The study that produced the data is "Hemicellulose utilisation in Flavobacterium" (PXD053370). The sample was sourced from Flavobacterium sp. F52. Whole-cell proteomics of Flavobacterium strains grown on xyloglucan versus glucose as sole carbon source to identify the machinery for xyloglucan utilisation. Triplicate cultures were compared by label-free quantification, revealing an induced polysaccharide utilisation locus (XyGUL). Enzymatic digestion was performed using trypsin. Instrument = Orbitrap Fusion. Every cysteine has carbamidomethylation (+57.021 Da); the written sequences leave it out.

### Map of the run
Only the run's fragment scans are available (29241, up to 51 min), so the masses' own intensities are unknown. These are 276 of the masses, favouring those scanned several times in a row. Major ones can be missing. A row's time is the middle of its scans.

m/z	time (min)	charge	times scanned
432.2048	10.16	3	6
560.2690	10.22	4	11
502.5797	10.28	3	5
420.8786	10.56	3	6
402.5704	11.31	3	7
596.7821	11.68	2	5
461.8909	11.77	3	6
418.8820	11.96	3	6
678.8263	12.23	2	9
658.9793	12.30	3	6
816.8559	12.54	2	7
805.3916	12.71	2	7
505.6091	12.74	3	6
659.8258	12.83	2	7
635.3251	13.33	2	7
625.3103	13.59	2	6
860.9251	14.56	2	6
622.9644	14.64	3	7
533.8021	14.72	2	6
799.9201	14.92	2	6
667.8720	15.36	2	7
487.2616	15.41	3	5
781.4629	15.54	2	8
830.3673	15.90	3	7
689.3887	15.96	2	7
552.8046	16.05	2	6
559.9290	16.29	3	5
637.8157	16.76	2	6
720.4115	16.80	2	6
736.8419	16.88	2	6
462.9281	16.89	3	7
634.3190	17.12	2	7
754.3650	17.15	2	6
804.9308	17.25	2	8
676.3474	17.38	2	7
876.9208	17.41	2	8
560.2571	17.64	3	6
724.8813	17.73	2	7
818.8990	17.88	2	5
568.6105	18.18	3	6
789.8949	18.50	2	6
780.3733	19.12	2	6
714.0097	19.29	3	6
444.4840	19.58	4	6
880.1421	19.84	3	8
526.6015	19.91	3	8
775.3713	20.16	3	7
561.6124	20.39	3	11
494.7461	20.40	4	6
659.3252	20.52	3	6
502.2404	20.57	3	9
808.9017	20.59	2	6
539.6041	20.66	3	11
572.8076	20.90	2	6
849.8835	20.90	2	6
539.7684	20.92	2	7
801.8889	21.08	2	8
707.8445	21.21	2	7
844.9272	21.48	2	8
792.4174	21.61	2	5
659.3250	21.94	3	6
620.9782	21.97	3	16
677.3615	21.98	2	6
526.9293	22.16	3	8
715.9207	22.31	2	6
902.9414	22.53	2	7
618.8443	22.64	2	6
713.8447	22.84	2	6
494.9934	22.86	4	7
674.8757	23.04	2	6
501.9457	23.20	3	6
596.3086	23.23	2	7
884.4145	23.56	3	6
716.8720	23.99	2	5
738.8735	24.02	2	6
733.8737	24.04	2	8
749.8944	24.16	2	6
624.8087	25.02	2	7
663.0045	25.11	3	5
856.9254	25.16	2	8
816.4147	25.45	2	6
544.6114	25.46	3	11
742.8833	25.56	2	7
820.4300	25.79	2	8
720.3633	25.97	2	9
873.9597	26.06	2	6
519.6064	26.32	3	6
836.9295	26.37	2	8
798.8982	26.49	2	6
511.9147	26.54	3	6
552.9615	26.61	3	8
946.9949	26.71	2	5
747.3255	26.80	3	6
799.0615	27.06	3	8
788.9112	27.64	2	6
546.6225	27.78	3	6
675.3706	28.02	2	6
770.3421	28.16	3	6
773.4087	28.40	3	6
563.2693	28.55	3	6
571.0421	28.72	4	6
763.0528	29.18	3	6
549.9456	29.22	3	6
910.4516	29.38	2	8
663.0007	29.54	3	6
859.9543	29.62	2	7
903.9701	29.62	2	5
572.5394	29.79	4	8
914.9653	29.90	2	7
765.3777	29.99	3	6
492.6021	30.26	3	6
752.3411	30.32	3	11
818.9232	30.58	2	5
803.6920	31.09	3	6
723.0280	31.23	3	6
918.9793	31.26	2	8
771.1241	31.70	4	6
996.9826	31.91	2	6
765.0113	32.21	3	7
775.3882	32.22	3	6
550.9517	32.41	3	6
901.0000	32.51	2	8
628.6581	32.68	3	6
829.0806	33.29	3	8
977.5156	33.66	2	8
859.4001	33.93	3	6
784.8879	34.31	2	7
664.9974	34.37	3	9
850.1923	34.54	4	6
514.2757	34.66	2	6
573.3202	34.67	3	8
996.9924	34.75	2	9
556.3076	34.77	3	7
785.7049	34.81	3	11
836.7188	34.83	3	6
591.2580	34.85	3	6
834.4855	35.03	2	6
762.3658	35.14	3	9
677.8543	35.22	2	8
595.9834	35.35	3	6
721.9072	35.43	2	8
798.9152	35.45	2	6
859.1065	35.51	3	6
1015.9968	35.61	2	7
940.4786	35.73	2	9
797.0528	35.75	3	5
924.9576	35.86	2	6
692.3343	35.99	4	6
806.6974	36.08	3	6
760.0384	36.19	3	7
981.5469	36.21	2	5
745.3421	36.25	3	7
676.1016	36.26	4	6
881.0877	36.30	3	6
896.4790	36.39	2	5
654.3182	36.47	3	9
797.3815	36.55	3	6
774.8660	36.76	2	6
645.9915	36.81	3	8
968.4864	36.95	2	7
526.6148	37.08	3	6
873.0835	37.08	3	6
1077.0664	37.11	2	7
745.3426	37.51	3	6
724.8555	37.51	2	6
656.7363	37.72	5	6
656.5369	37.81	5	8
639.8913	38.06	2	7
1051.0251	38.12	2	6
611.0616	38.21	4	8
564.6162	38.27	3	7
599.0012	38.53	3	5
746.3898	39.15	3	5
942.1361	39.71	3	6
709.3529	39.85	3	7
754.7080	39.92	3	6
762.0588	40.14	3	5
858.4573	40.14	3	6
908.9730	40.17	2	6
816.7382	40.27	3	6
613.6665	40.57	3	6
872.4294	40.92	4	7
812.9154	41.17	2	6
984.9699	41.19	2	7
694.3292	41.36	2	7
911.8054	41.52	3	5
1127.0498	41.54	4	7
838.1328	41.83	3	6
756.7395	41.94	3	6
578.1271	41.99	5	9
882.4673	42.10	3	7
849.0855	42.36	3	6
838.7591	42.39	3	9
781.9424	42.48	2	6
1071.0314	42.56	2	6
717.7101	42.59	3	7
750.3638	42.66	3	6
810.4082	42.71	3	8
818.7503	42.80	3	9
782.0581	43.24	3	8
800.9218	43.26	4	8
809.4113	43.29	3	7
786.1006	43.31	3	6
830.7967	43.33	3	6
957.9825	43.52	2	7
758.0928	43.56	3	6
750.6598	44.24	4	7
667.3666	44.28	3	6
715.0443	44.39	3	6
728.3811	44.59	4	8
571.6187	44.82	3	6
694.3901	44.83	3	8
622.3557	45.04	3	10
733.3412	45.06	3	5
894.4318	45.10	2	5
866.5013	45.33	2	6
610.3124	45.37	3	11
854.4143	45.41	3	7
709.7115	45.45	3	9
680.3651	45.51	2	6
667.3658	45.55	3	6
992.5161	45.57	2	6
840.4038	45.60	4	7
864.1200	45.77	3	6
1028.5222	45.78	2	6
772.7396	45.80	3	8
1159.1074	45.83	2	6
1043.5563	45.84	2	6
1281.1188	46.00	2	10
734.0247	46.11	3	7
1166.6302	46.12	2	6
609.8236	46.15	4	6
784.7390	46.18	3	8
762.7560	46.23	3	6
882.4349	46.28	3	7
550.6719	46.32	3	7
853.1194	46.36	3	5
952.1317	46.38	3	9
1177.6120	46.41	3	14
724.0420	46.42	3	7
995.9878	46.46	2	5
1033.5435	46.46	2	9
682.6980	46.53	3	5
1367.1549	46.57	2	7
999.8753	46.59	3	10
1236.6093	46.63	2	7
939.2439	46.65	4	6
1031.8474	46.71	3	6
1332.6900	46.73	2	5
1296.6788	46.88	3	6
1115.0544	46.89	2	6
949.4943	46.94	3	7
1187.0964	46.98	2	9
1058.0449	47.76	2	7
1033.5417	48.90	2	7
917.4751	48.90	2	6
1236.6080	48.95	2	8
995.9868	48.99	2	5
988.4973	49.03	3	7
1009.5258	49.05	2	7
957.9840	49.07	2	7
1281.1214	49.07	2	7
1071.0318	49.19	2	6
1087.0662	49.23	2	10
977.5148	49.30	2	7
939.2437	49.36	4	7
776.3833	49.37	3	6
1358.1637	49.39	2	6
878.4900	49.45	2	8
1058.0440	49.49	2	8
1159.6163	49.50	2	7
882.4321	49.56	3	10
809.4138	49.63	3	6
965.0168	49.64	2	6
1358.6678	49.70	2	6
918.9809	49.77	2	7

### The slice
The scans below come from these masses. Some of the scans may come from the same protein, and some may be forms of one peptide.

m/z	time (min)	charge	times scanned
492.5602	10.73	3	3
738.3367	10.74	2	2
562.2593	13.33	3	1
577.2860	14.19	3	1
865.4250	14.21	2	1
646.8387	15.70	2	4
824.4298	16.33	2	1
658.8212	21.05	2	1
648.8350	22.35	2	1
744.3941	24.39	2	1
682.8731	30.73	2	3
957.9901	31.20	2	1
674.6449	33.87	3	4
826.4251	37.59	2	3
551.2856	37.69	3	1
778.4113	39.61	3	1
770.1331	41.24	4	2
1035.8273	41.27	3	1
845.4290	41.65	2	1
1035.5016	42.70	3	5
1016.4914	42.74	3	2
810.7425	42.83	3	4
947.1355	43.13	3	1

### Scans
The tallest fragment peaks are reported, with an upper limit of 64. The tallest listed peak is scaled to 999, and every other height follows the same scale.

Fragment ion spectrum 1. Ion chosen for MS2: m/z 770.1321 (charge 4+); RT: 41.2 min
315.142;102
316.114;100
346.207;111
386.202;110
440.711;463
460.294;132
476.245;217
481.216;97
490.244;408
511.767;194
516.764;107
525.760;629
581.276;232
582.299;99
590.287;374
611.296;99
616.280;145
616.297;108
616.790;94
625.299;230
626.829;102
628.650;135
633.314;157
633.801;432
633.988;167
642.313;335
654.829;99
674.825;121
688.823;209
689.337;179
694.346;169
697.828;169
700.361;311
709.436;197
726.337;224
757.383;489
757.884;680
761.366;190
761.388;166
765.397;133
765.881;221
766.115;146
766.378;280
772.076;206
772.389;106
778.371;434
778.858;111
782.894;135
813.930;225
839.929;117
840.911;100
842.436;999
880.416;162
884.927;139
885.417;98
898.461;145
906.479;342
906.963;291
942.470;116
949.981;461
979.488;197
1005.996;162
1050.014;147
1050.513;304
Labelled peaks: 346.207 (y3), 709.436 (y6), 626.829 (y11++), 700.361 (y12++), 757.383 (y13++), 813.930 (y14++), 842.436 (y15++), 906.479 (y16++), 949.981 (y17++), 1050.014 (y19++), 581.276 (b5), 694.346 (b6), 765.397 (b7), 880.416 (b8), 440.711 (b8++), 979.488 (b9), 490.244 (b9++), 1050.513 (b10), 525.760 (b10++), 590.287 (b11++), 633.801 (b12++), 697.828 (b13++), 726.337 (b14++), 782.894 (b15++), 1005.996 (y18-NH3++), 516.764 (b10-H2O++), 625.299 (b12-NH3++), 688.823 (b13-H2O++), 765.881 (prec-NH3++++), 386.202 (int SQGI), 757.884 (y13++ iso1)
Rank 1: DAKEHLADVAESQGINFEDDALHIIAQK
Posterior probability: 99%

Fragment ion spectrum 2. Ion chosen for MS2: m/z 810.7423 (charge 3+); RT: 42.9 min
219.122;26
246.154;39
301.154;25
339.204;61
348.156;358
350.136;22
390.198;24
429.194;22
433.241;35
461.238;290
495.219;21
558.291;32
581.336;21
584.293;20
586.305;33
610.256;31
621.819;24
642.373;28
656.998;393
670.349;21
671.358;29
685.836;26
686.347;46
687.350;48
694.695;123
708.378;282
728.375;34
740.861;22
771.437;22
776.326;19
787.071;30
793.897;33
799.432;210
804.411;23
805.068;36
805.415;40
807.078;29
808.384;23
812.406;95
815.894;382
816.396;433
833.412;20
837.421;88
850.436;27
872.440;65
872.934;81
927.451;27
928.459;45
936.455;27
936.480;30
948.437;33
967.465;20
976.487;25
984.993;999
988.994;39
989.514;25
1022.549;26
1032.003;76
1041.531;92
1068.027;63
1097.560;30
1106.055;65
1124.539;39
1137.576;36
Labelled peaks: none
Rank 1: unknown
Some peaks fit a peptide that may have been co-isolated: AFELPQLPYAYDALEPHIDAR, 3+, precursor 810.40. Ions: 246.154 (y2), 348.156 (b3), 461.238 (b4), 558.291 (b5), 686.347 (b6), 708.378 (y6), 799.432 (b7), 837.421 (y7)

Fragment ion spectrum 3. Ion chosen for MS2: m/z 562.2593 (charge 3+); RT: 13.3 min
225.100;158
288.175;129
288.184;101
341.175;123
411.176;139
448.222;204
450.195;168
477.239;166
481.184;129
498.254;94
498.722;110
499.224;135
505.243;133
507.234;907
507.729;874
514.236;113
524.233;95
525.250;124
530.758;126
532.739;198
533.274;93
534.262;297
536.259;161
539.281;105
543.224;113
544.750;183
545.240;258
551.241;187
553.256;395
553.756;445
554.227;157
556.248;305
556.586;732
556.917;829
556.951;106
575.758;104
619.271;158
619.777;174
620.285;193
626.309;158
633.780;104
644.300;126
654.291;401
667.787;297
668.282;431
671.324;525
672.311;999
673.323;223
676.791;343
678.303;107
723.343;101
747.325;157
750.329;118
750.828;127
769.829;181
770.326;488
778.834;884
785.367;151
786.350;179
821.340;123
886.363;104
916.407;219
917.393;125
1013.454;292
Labelled peaks: none
Rank 1: none found

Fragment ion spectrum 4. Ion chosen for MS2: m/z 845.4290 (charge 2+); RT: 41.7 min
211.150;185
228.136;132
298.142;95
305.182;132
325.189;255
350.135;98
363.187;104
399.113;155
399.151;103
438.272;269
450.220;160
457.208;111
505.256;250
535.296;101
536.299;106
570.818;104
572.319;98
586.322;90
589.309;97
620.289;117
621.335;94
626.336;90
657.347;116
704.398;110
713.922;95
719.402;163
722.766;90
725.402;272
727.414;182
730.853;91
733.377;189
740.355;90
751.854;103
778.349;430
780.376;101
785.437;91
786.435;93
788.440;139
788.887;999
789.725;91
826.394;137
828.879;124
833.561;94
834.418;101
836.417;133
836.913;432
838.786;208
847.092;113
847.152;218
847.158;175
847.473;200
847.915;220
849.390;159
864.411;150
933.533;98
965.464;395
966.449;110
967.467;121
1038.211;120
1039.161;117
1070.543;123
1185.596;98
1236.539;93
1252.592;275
Labelled peaks: 305.182 (y3), 505.256 (y5), 620.289 (y6), 733.377 (y7), 864.411 (y8), 965.464 (y9), 1252.592 (y12), 740.355 (y14++), 788.887 (y15++), 325.189 (b3), 438.272 (b4), 626.336 (b6), 725.402 (b7), 1185.596 (b11), 780.376 (y15-NH3++), 836.417 (prec-H2O++), 836.913 (prec-NH3++), 228.136 (int NL)
Rank 1: IPNLGMVTMLDAETGK
Posterior probability: 99%

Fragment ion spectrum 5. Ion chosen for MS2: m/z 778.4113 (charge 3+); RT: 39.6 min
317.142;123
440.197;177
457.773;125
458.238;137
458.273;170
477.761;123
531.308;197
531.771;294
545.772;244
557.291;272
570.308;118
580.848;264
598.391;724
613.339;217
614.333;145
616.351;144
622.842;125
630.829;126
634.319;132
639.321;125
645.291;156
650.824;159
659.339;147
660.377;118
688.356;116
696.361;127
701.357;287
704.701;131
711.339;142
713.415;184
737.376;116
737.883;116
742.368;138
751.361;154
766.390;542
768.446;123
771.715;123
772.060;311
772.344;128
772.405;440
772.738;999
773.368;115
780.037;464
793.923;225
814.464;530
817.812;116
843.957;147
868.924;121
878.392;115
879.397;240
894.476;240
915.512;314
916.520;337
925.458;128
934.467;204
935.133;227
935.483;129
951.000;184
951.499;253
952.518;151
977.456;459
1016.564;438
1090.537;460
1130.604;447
Labelled peaks: 598.391 (y5), 713.415 (y6), 814.464 (y7), 915.512 (y8), 1016.564 (y9), 1130.604 (y10), 634.319 (b6), 878.392 (b8), 977.456 (b9), 1090.537 (b10), 545.772 (b10++), 659.339 (b12++), 557.291 (y10-NH3++), 613.339 (y11-H2O++), 650.824 (b12-NH3++), 772.405 (prec-H2O+++), 772.738 (prec-NH3+++), 916.520 (y8 iso1)
Rank 1: YKDGGIDEVLINTTTDPQLLK
Posterior probability: 99%

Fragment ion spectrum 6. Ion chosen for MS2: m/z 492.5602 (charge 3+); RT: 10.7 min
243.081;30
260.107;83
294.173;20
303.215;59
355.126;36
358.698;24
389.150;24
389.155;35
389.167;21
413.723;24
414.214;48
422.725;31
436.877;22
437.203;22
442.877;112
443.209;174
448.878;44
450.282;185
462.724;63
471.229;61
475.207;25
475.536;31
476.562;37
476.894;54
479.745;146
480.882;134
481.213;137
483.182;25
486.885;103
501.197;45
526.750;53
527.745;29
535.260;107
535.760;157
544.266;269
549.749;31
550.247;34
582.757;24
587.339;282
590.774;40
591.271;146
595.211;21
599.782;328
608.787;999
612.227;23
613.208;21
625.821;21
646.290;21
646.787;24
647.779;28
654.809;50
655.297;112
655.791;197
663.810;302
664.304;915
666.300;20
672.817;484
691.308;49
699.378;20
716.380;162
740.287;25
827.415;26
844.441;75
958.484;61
Labelled peaks: 303.215 (y2), 450.282 (y3), 587.339 (y4), 294.173 (y4++), 716.380 (y5), 358.698 (y5++), 844.441 (y6), 422.725 (y6++), 958.484 (y7), 479.745 (y7++), 544.266 (y8++), 608.787 (y9++), 672.817 (y10++), 448.878 (y10+++), 260.107 (b2), 389.150 (b3), 827.415 (y6-NH3), 413.723 (y6-H2O++), 414.214 (y6-NH3++), 471.229 (y7-NH3++), 535.260 (y8-H2O++), 599.782 (y9-H2O++), 663.810 (y10-H2O++), 664.304 (y10-NH3++), 243.081 (b2-NH3), 486.885 (prec-NH3+++), 501.197 (int QEEN)
Rank 1: MQEENQEHFKR
Posterior probability: 99%

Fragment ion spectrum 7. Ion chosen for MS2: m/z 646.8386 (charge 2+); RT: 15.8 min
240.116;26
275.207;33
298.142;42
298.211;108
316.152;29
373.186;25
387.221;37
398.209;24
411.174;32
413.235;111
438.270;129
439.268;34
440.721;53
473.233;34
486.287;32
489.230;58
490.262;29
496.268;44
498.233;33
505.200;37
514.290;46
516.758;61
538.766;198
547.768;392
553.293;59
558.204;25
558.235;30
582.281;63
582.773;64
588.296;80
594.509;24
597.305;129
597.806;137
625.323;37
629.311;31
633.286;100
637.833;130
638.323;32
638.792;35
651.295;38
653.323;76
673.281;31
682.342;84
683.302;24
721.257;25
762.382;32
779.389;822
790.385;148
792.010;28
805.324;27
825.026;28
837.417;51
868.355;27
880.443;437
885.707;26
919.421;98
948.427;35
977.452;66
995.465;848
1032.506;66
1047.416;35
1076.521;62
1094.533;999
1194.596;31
Labelled peaks: 275.207 (y2), 438.270 (y3), 553.293 (y4), 682.342 (y5), 779.389 (y6), 880.443 (y7), 440.721 (y7++), 995.465 (y8), 498.233 (y8++), 1094.533 (y9), 547.768 (y9++), 597.305 (y10++), 298.211 (b3), 413.235 (b4), 514.290 (b5), 977.452 (y8-H2O), 489.230 (y8-H2O++), 1076.521 (y9-H2O), 538.766 (y9-H2O++), 588.296 (y10-H2O++), 496.268 (b5-H2O), 486.287 (a5), 637.833 (prec-H2O++), 638.323 (prec-NH3++), 633.286 (int PEDYK), 597.806 (y10++ iso1)
Rank 1: VVVDTPEDYKK
Posterior probability: 99%
From: cytochrome-c oxidase (NU08_3814, A0A444VUA0, Flavobacterium anhuiense)

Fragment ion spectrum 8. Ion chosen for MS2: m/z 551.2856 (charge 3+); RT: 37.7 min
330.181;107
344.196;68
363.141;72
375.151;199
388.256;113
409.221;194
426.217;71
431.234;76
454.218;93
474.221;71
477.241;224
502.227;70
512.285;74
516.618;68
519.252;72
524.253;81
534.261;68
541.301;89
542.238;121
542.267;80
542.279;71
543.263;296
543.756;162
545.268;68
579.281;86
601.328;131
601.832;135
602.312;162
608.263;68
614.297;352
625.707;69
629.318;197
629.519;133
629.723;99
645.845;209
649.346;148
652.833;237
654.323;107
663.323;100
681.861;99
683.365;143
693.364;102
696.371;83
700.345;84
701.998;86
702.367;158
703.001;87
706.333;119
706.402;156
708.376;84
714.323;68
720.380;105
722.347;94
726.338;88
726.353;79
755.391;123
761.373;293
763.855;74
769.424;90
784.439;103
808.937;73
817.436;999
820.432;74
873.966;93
Labelled peaks: 512.285 (y4), 649.346 (y5), 720.380 (y6), 817.436 (y7), 409.221 (y7++), 602.312 (y11++), 652.833 (y12++), 702.367 (y13++), 693.364 (y13-H2O++), 330.181 (b3-H2O), 431.234 (b4-H2O), 375.151 (int TTGD)
Rank 1: FTVTTGDIPAHFAFK
Posterior probability: 99%

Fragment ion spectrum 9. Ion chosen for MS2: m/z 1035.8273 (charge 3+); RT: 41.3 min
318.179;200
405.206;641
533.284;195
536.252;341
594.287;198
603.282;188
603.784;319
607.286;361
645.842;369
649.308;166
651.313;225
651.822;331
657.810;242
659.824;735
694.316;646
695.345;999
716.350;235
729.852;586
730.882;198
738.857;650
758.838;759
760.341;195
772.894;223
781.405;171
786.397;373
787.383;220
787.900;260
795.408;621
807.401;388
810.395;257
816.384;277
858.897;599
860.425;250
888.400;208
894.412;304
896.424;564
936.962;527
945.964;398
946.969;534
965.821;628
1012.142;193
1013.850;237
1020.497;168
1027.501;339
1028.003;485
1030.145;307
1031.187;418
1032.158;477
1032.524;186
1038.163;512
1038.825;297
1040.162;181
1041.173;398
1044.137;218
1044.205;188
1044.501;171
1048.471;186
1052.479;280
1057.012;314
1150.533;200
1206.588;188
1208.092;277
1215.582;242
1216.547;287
Labelled peaks: 318.179 (y3), 405.206 (y4), 536.252 (y5), 607.286 (y6), 694.316 (y7), 807.401 (y8), 1052.479 (y11), 657.810 (y13++), 758.838 (y15++), 858.897 (y17++), 894.412 (y18++), 1020.497 (b9), 603.282 (b11++), 659.824 (b12++), 695.345 (b13++), 738.857 (b14++), 795.408 (b15++), 896.424 (b17++), 945.964 (b18++), 1027.501 (b19++), 1206.588 (b23++), 649.308 (y13-NH3++), 1150.533 (y23-H2O++), 594.287 (b11-H2O++), 651.313 (b12-NH3++), 729.852 (b14-H2O++), 786.397 (b15-H2O++), 936.962 (b18-H2O++), 1030.145 (prec-NH3+++), 1028.003 (b19++ iso1)
Rank 1: LKEQMASMTANIASLN(deam)SVYGGMLSAMSNKG
Posterior probability: 95%
From: GldL (BB050_00768, A0A1G5KD82, Flavobacterium anhuiense)

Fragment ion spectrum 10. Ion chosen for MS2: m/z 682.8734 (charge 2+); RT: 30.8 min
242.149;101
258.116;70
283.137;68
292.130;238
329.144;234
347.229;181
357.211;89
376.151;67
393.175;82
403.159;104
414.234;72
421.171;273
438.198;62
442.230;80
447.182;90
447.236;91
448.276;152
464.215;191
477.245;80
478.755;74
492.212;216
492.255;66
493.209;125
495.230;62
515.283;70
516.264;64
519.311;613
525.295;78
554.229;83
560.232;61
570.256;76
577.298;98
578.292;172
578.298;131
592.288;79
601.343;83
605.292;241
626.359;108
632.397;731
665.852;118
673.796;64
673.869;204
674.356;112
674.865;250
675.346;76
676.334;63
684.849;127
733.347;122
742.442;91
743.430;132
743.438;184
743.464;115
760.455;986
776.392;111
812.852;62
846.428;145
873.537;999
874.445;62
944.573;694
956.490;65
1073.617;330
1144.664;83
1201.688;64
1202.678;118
Labelled peaks: 347.229 (y3), 448.276 (y4), 519.311 (y5), 632.397 (y6), 760.455 (y7), 873.537 (y8), 944.573 (y9), 1073.617 (y10), 1144.664 (y11), 1201.688 (y12), 601.343 (y12++), 292.130 (b3), 421.171 (b4), 492.212 (b5), 605.292 (b6), 733.347 (b7), 846.428 (b8), 742.442 (y7-H2O), 743.430 (y7-NH3), 403.159 (b4-H2O), 393.175 (a4), 464.215 (a5), 577.298 (a6), 673.869 (prec-H2O++), 674.356 (prec-NH3++), 242.149 (int LQ), 329.144 (int GAEA), 414.234 (int QIAT), 442.230 (int EALQ)
Rank 1: YGAEALQIATTVK
Posterior probability: 99%

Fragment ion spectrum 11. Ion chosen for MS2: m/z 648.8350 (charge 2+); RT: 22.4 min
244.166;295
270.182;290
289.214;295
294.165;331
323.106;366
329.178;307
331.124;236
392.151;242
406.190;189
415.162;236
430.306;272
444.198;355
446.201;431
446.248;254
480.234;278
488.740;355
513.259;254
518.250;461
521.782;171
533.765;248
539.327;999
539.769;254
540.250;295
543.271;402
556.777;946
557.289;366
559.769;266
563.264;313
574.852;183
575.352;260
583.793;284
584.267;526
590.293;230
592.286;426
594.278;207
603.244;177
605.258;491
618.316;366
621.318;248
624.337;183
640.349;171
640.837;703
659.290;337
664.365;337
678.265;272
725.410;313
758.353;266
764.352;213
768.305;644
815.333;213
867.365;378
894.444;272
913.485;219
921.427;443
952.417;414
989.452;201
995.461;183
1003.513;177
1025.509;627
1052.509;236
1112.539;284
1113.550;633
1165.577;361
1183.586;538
Labelled peaks: 539.327 (y5), 725.410 (y6), 1025.509 (y9), 513.259 (y9++), 1112.539 (y10), 556.777 (y10++), 1183.586 (y11), 592.286 (y11++), 329.178 (b4), 758.353 (b7), 952.417 (b9), 590.293 (b11++), 1165.577 (y11-H2O), 583.793 (y11-NH3++), 244.166 (a3), 480.234 (int WGHV)
Rank 1: IASGENWGHVKV
Posterior probability: 99%

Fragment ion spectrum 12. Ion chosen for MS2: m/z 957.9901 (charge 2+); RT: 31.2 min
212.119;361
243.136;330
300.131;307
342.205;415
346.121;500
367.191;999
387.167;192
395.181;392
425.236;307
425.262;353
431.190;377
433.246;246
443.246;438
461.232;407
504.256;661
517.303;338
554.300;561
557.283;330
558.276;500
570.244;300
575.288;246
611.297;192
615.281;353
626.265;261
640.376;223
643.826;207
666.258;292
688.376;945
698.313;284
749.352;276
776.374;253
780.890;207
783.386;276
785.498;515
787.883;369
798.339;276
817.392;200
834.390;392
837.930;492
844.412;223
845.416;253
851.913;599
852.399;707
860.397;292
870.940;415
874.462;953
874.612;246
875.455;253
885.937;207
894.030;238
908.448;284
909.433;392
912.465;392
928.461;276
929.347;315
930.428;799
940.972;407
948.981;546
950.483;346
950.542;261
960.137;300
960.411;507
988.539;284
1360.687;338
Labelled peaks: 367.191 (y3), 504.256 (y4), 575.288 (y5), 688.376 (y6), 874.462 (y7), 643.826 (y11++), 851.913 (y15++), 908.448 (y16++), 342.205 (b3), 443.246 (b4), 558.276 (b5), 425.236 (b4-H2O), 611.297 (b6-H2O), 948.981 (prec-H2O++), 300.131 (int ANN)
Rank 1: VIETDANNAIWIAHGYK
Posterior probability: 99%

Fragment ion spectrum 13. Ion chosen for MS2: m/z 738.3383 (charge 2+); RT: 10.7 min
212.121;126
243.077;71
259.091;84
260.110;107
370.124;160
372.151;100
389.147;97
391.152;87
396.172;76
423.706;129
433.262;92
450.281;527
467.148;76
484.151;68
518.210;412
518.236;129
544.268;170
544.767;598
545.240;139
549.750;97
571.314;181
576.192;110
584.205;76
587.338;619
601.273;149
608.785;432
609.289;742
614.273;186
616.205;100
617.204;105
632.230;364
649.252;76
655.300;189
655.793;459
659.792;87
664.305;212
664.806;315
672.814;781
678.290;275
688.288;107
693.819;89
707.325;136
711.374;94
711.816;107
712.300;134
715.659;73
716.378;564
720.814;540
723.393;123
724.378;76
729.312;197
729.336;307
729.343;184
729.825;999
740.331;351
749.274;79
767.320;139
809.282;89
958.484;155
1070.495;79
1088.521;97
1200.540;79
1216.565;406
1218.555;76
Same neutral mass as scan 6, at another charge and at about the same time. The peaks in common include that scan's b3, y3, y4, y5, y7, y8++, y9++ and y10++.
Labelled peaks: 450.281 (y3), 587.338 (y4), 716.378 (y5), 958.484 (y7), 544.268 (y8++), 1216.565 (y9), 608.785 (y9++), 672.814 (y10++), 389.147 (b3), 632.230 (b5), 1070.495 (y8-NH3), 664.305 (y10-NH3++), 243.077 (b2-NH3), 729.336 (prec-H2O++), 729.825 (prec-NH3++), 259.091 (int EE), 372.151 (int ENQ), 664.806 (y10-NH3++ iso1)
Rank 1: MQEENQEHFKR
Posterior probability: 99%

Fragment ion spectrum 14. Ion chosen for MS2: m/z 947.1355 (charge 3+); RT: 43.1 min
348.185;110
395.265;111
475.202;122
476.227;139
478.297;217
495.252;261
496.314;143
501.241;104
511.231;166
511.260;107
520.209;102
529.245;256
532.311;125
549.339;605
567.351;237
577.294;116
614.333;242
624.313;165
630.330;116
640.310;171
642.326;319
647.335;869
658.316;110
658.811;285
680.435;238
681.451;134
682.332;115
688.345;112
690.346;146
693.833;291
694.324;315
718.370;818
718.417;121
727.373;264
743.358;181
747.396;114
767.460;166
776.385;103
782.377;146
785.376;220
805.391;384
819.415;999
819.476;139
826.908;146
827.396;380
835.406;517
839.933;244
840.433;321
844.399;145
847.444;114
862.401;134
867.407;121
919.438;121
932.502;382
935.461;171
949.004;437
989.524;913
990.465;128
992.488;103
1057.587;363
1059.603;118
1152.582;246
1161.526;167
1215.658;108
Labelled peaks: none
Rank 1: none found

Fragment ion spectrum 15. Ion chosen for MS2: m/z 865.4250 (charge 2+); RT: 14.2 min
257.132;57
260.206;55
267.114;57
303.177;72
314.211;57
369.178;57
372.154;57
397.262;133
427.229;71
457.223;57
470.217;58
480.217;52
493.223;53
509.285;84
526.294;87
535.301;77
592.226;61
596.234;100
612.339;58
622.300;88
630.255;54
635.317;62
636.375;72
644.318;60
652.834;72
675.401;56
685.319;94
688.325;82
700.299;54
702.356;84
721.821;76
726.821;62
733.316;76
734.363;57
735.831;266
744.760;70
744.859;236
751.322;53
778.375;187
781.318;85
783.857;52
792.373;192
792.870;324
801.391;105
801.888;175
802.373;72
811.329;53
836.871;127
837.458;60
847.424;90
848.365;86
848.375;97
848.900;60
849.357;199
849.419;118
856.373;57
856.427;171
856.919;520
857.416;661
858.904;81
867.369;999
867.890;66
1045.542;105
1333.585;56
Labelled peaks: 397.262 (y3), 526.294 (y4), 1045.542 (y8), 744.859 (y12++), 801.391 (y13++), 427.229 (b5), 685.319 (b7), 1333.585 (b12), 735.831 (b13++), 792.373 (b14++), 636.375 (y5-H2O), 726.821 (b13-H2O++), 783.857 (b14-NH3++), 856.427 (prec-H2O++), 856.919 (prec-NH3++), 792.870 (b14++ iso1), 801.888 (y13++ iso1), 857.416 (prec-NH3++ iso1)
Rank 1: AGINAEENYNKEHLK
Posterior probability: 99%

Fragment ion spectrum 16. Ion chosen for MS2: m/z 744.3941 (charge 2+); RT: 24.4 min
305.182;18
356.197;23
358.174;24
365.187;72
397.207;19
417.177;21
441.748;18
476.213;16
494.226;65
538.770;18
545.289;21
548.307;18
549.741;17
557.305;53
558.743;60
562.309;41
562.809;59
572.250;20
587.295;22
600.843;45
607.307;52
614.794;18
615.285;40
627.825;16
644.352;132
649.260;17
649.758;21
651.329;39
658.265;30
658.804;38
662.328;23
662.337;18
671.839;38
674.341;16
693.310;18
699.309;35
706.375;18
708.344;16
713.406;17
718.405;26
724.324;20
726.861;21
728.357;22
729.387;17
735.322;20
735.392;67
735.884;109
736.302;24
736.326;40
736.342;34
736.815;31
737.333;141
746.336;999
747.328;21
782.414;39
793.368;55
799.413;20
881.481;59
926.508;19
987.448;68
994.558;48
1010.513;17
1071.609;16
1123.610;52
Labelled peaks: 365.187 (y3), 494.226 (y4), 607.307 (y5), 706.375 (y6), 600.843 (y10++), 644.352 (y11++), 557.305 (b5), 782.414 (b7), 881.481 (b8), 994.558 (b9), 1123.610 (b10), 562.309 (b10++), 627.825 (b11++), 476.213 (y4-H2O), 662.337 (b12-H2O++), 735.392 (prec-H2O++), 735.884 (prec-NH3++)
Rank 1: AESLRPQVLEMSK
Posterior probability: 99%

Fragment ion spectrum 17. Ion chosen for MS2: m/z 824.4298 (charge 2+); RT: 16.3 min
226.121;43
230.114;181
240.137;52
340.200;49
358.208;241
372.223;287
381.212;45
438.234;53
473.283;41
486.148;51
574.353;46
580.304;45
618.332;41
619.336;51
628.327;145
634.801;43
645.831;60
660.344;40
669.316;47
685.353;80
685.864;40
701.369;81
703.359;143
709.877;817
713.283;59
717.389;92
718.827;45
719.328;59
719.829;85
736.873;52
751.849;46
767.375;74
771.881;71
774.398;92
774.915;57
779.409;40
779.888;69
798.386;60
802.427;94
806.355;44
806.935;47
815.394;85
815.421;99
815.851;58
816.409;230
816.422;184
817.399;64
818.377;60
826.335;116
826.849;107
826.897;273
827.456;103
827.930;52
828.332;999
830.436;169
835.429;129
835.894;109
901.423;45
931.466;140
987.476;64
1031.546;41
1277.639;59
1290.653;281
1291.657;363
Labelled peaks: 372.223 (y3), 703.359 (y6), 802.427 (y7), 931.466 (y8), 1290.653 (y11), 645.831 (y11++), 709.877 (y12++), 230.114 (b2), 358.208 (b3), 717.389 (b6), 685.353 (y6-H2O), 701.369 (y12-NH3++), 340.200 (b3-H2O), 438.234 (b4-NH3), 815.421 (prec-H2O++), 1291.657 (y11 iso1)
Rank 1: TQKPYVEVETTPQK
Posterior probability: 99%

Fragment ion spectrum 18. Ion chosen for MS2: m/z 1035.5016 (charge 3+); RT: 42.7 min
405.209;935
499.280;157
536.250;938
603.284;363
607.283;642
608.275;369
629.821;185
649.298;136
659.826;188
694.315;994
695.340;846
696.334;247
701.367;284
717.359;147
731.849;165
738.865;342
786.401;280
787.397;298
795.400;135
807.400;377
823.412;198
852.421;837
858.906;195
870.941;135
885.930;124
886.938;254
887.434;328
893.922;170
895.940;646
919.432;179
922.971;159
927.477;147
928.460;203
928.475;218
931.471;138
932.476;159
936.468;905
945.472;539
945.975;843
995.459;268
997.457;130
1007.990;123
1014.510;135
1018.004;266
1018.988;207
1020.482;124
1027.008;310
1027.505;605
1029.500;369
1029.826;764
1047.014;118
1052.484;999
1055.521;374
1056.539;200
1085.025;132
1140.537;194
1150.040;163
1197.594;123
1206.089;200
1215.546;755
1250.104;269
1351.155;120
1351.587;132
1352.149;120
Compared with scan 9, the neutral mass is about 0.98 Da lighter. Recurring here: scan 9's b14++, b15++, y4, y5, y6, y7, y8 and y11. Moved by the same mass, divided by the ion's charge: scan 9's b17++ to 895.940, b18++ to 945.472, b19++ to 1027.008, b23++ to 1206.089, y18++ to 893.922.
Labelled peaks: 405.209 (y4), 536.250 (y5), 607.283 (y6), 694.315 (y7), 807.400 (y8), 995.459 (y10), 1052.484 (y11), 1215.546 (y12), 608.275 (y12++), 893.922 (y18++), 499.280 (b4), 701.367 (b6), 919.432 (b8), 1020.482 (b9), 603.284 (b11++), 659.826 (b12++), 695.340 (b13++), 738.865 (b14++), 795.400 (b15++), 852.421 (b16++), 895.940 (b17++), 945.472 (b18++), 1027.008 (b19++), 1055.521 (b20++), 1206.089 (b23++), 649.298 (y13-NH3++), 1085.025 (y22-NH3++), 1150.040 (y23-H2O++), 786.401 (b15-H2O++), 886.938 (b17-H2O++), 887.434 (b17-NH3++), 936.468 (b18-H2O++), 1018.004 (b19-H2O++), 1047.014 (b20-NH3++), 1140.537 (b22-H2O++), 1029.500 (prec-H2O+++), 1029.826 (prec-NH3+++), 945.975 (b18++ iso1), 1027.505 (b19++ iso1)
Rank 1: LKEQMASMTANIASLNSVYGGMLSAMSNKG
Posterior probability: 99%
From: GldL (BB050_00768, A0A1G5KD82, Flavobacterium anhuiense)

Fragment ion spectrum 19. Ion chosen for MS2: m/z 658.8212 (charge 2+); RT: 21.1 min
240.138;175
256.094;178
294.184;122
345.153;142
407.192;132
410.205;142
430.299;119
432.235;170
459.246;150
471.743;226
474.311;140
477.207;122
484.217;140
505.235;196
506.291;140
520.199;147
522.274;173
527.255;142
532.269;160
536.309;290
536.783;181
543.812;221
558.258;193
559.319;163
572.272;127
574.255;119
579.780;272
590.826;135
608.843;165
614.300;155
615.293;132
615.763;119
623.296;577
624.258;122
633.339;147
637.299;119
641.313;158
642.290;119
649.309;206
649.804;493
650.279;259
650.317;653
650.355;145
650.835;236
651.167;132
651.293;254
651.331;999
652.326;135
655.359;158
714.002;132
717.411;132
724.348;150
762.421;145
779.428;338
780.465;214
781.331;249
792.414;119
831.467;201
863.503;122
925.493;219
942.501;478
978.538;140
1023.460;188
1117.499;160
Labelled peaks: 294.184 (y2), 536.309 (y4), 651.331 (y5), 779.428 (y6), 942.501 (y7), 471.743 (y7++), 522.274 (y8++), 579.780 (y9++), 623.296 (y10++), 781.331 (b7), 1023.460 (b9), 614.300 (y10-H2O++), 256.094 (b3-H2O), 520.199 (b5-H2O), 649.804 (prec-H2O++), 650.317 (prec-NH3++), 407.192 (int YKD)
Rank 1: ASDTYKDIEFK
Posterior probability: 99%

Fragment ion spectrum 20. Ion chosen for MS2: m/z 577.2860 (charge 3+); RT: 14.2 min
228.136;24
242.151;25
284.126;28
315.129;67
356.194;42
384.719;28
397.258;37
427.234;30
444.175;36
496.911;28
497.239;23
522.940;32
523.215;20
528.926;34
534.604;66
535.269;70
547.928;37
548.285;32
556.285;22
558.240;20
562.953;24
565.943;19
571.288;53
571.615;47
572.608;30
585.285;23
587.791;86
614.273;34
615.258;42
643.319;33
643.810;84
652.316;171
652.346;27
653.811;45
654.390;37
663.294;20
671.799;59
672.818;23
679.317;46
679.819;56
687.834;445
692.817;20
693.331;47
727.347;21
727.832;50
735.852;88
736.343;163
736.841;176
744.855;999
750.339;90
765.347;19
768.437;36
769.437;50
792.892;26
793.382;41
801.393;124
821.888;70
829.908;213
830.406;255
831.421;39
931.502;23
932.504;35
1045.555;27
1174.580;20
Same neutral mass as scan 15, in a different charge state and at about the same time. The peaks in common include scan 15's b5, y3, y8, y12++ and y13++.
Labelled peaks: 397.258 (y3), 654.390 (y5), 768.437 (y6), 384.719 (y6++), 931.502 (y7), 1045.555 (y8), 1174.580 (y9), 587.791 (y9++), 652.316 (y10++), 687.834 (y11++), 744.855 (y12++), 801.393 (y13++), 534.604 (y13+++), 829.908 (y14++), 242.151 (b3), 356.194 (b4), 427.234 (b5), 643.319 (y10-H2O++), 643.810 (y10-NH3++), 679.317 (y11-NH3++), 735.852 (y12-H2O++), 736.343 (y12-NH3++), 792.892 (y13-NH3++), 571.288 (prec-H2O+++), 571.615 (prec-NH3+++), 228.136 (int IN), 315.129 (int NAE), 679.819 (y11-NH3++ iso1), 736.841 (y12-NH3++ iso1), 830.406 (y14++ iso1)
Rank 1: AGINAEENYNKEHLK
Posterior probability: 99%

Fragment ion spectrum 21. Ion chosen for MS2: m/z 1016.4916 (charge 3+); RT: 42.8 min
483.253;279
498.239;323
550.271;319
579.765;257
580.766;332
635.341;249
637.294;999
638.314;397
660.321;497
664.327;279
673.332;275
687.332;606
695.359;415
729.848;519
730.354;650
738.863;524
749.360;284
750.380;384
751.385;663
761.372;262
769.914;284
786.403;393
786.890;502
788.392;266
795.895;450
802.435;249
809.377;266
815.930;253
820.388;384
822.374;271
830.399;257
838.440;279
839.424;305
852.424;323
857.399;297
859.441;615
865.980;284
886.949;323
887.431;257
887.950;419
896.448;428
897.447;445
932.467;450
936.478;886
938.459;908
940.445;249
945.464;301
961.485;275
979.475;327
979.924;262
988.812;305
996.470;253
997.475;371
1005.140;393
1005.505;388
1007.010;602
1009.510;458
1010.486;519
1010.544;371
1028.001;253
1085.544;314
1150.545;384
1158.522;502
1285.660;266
Relative to scan 18, this peptide measures about 57.03 Da lighter. Recurring here: scan 18's b14++, b16++ and b18++. Moved by the same mass, divided by the ion's charge: scan 18's y7 to 637.294 (y6 here), y8 to 750.380 (y7 here), y12 to 1158.522 (y11 here), y12++ to 579.765 (y11++ here).
Labelled peaks: 550.271 (y5), 637.294 (y6), 750.380 (y7), 938.459 (y9), 498.239 (y10++), 1158.522 (y11), 579.765 (y11++), 729.848 (y14++), 788.392 (b7), 695.359 (b13++), 738.863 (b14++), 852.424 (b16++), 945.464 (b18++), 1005.505 (y20-H2O++), 730.354 (b14-NH3++), 786.403 (b15-H2O++), 786.890 (b15-NH3++), 886.949 (b17-H2O++), 887.431 (b17-NH3++), 936.478 (b18-H2O++), 1010.486 (prec-H2O+++)
Rank 1: LKEQMASMTANIASLNSVYGGMLSAMSNK
Posterior probability: 90%
From: GldL (BB050_00768, A0A1G5KD82, Flavobacterium anhuiense)

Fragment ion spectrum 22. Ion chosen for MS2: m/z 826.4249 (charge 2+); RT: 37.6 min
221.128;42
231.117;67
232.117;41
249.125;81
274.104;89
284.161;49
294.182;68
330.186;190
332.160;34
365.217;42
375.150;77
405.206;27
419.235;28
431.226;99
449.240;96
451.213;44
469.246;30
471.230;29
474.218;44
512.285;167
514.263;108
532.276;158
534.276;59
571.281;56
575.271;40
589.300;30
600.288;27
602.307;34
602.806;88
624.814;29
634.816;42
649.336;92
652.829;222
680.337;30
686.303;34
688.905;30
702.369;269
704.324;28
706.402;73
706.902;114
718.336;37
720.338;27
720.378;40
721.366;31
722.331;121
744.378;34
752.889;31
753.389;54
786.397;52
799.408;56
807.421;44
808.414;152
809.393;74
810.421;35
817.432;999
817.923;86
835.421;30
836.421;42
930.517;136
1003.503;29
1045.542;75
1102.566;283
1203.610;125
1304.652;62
Same neutral mass as scan 8, at another charge and at about the same time. Recurring here: that scan's y4, y5, y6, y7, y11++, y12++ and y13++.
Labelled peaks: 294.182 (y2), 365.217 (y3), 512.285 (y4), 649.336 (y5), 720.378 (y6), 817.432 (y7), 930.517 (y8), 1045.542 (y9), 1102.566 (y10), 1203.610 (y11), 602.307 (y11++), 1304.652 (y12), 652.829 (y12++), 702.369 (y13++), 752.889 (y14++), 249.125 (b2), 449.240 (b4), 722.331 (b7), 835.421 (b8), 1003.503 (b10), 514.263 (y9-H2O++), 231.117 (b2-H2O), 330.186 (b3-H2O), 431.226 (b4-H2O), 532.276 (b5-H2O), 589.300 (b6-H2O), 704.324 (b7-H2O), 744.378 (b14-H2O++), 221.128 (a2), 807.421 (a8), 817.923 (prec-NH3++), 274.104 (int TGD), 375.150 (int TTGD), 419.235 (int IPAH), 753.389 (y14++ iso1)
Rank 1: FTVTTGDIPAHFAFK
Posterior probability: 99%

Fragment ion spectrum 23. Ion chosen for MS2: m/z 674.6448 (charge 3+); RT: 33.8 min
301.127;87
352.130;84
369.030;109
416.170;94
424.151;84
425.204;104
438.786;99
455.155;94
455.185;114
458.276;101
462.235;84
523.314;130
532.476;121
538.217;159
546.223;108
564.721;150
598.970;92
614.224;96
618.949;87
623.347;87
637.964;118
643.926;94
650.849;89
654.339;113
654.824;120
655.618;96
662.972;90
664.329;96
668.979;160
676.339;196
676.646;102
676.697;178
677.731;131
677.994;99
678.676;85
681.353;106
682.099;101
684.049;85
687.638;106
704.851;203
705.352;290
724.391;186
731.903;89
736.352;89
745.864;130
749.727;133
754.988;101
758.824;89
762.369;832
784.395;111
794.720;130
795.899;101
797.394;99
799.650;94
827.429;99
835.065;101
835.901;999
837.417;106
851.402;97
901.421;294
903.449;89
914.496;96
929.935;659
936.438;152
Labelled peaks: 425.204 (y3), 654.339 (y11++), 704.851 (y12++), 762.369 (y13++), 835.901 (y14++), 901.421 (y15++), 929.935 (y16++), 352.130 (b3), 614.224 (b5), 668.979 (prec-NH3+++), 705.352 (y12++ iso1)
Rank 1: YGMFDTNGNQILDKYDK
Posterior probability: 90%

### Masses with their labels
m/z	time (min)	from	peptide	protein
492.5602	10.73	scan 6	MQEENQEHFKR	-
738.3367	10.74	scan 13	MQEENQEHFKR	-
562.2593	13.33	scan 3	unassigned	-
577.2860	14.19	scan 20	AGINAEENYNKEHLK	-
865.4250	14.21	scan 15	AGINAEENYNKEHLK	-
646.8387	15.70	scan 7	VVVDTPEDYKK	cytochrome-c oxidase (A0A444VUA0)
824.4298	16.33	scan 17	TQKPYVEVETTPQK	-
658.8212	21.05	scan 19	ASDTYKDIEFK	-
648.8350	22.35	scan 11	IASGENWGHVKV	-
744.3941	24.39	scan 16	AESLRPQVLEMSK	-
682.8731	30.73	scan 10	YGAEALQIATTVK	-
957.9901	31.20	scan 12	VIETDANNAIWIAHGYK	-
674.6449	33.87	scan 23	YGMFDTNGNQILDKYDK	-
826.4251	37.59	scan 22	FTVTTGDIPAHFAFK	-
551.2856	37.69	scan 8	FTVTTGDIPAHFAFK	-
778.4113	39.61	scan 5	YKDGGIDEVLINTTTDPQLLK	-
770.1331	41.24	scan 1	DAKEHLADVAESQGINFEDDALHIIAQK	-
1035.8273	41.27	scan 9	LKEQMASMTANIASLN(deam)SVYGGMLSAMSNKG	GldL (A0A1G5KD82)
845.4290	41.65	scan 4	IPNLGMVTMLDAETGK	-
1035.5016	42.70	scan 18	LKEQMASMTANIASLNSVYGGMLSAMSNKG	GldL (A0A1G5KD82)
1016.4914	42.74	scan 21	LKEQMASMTANIASLNSVYGGMLSAMSNK	GldL (A0A1G5KD82)
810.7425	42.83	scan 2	unassigned	-
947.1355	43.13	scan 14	unassigned	-

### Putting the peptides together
- Scans 9, 18 and 21: 2 peptides of GldL (BB050_00768, A0A1G5KD82, Flavobacterium anhuiense). These scans cover residues 186-215 of its 215 residues.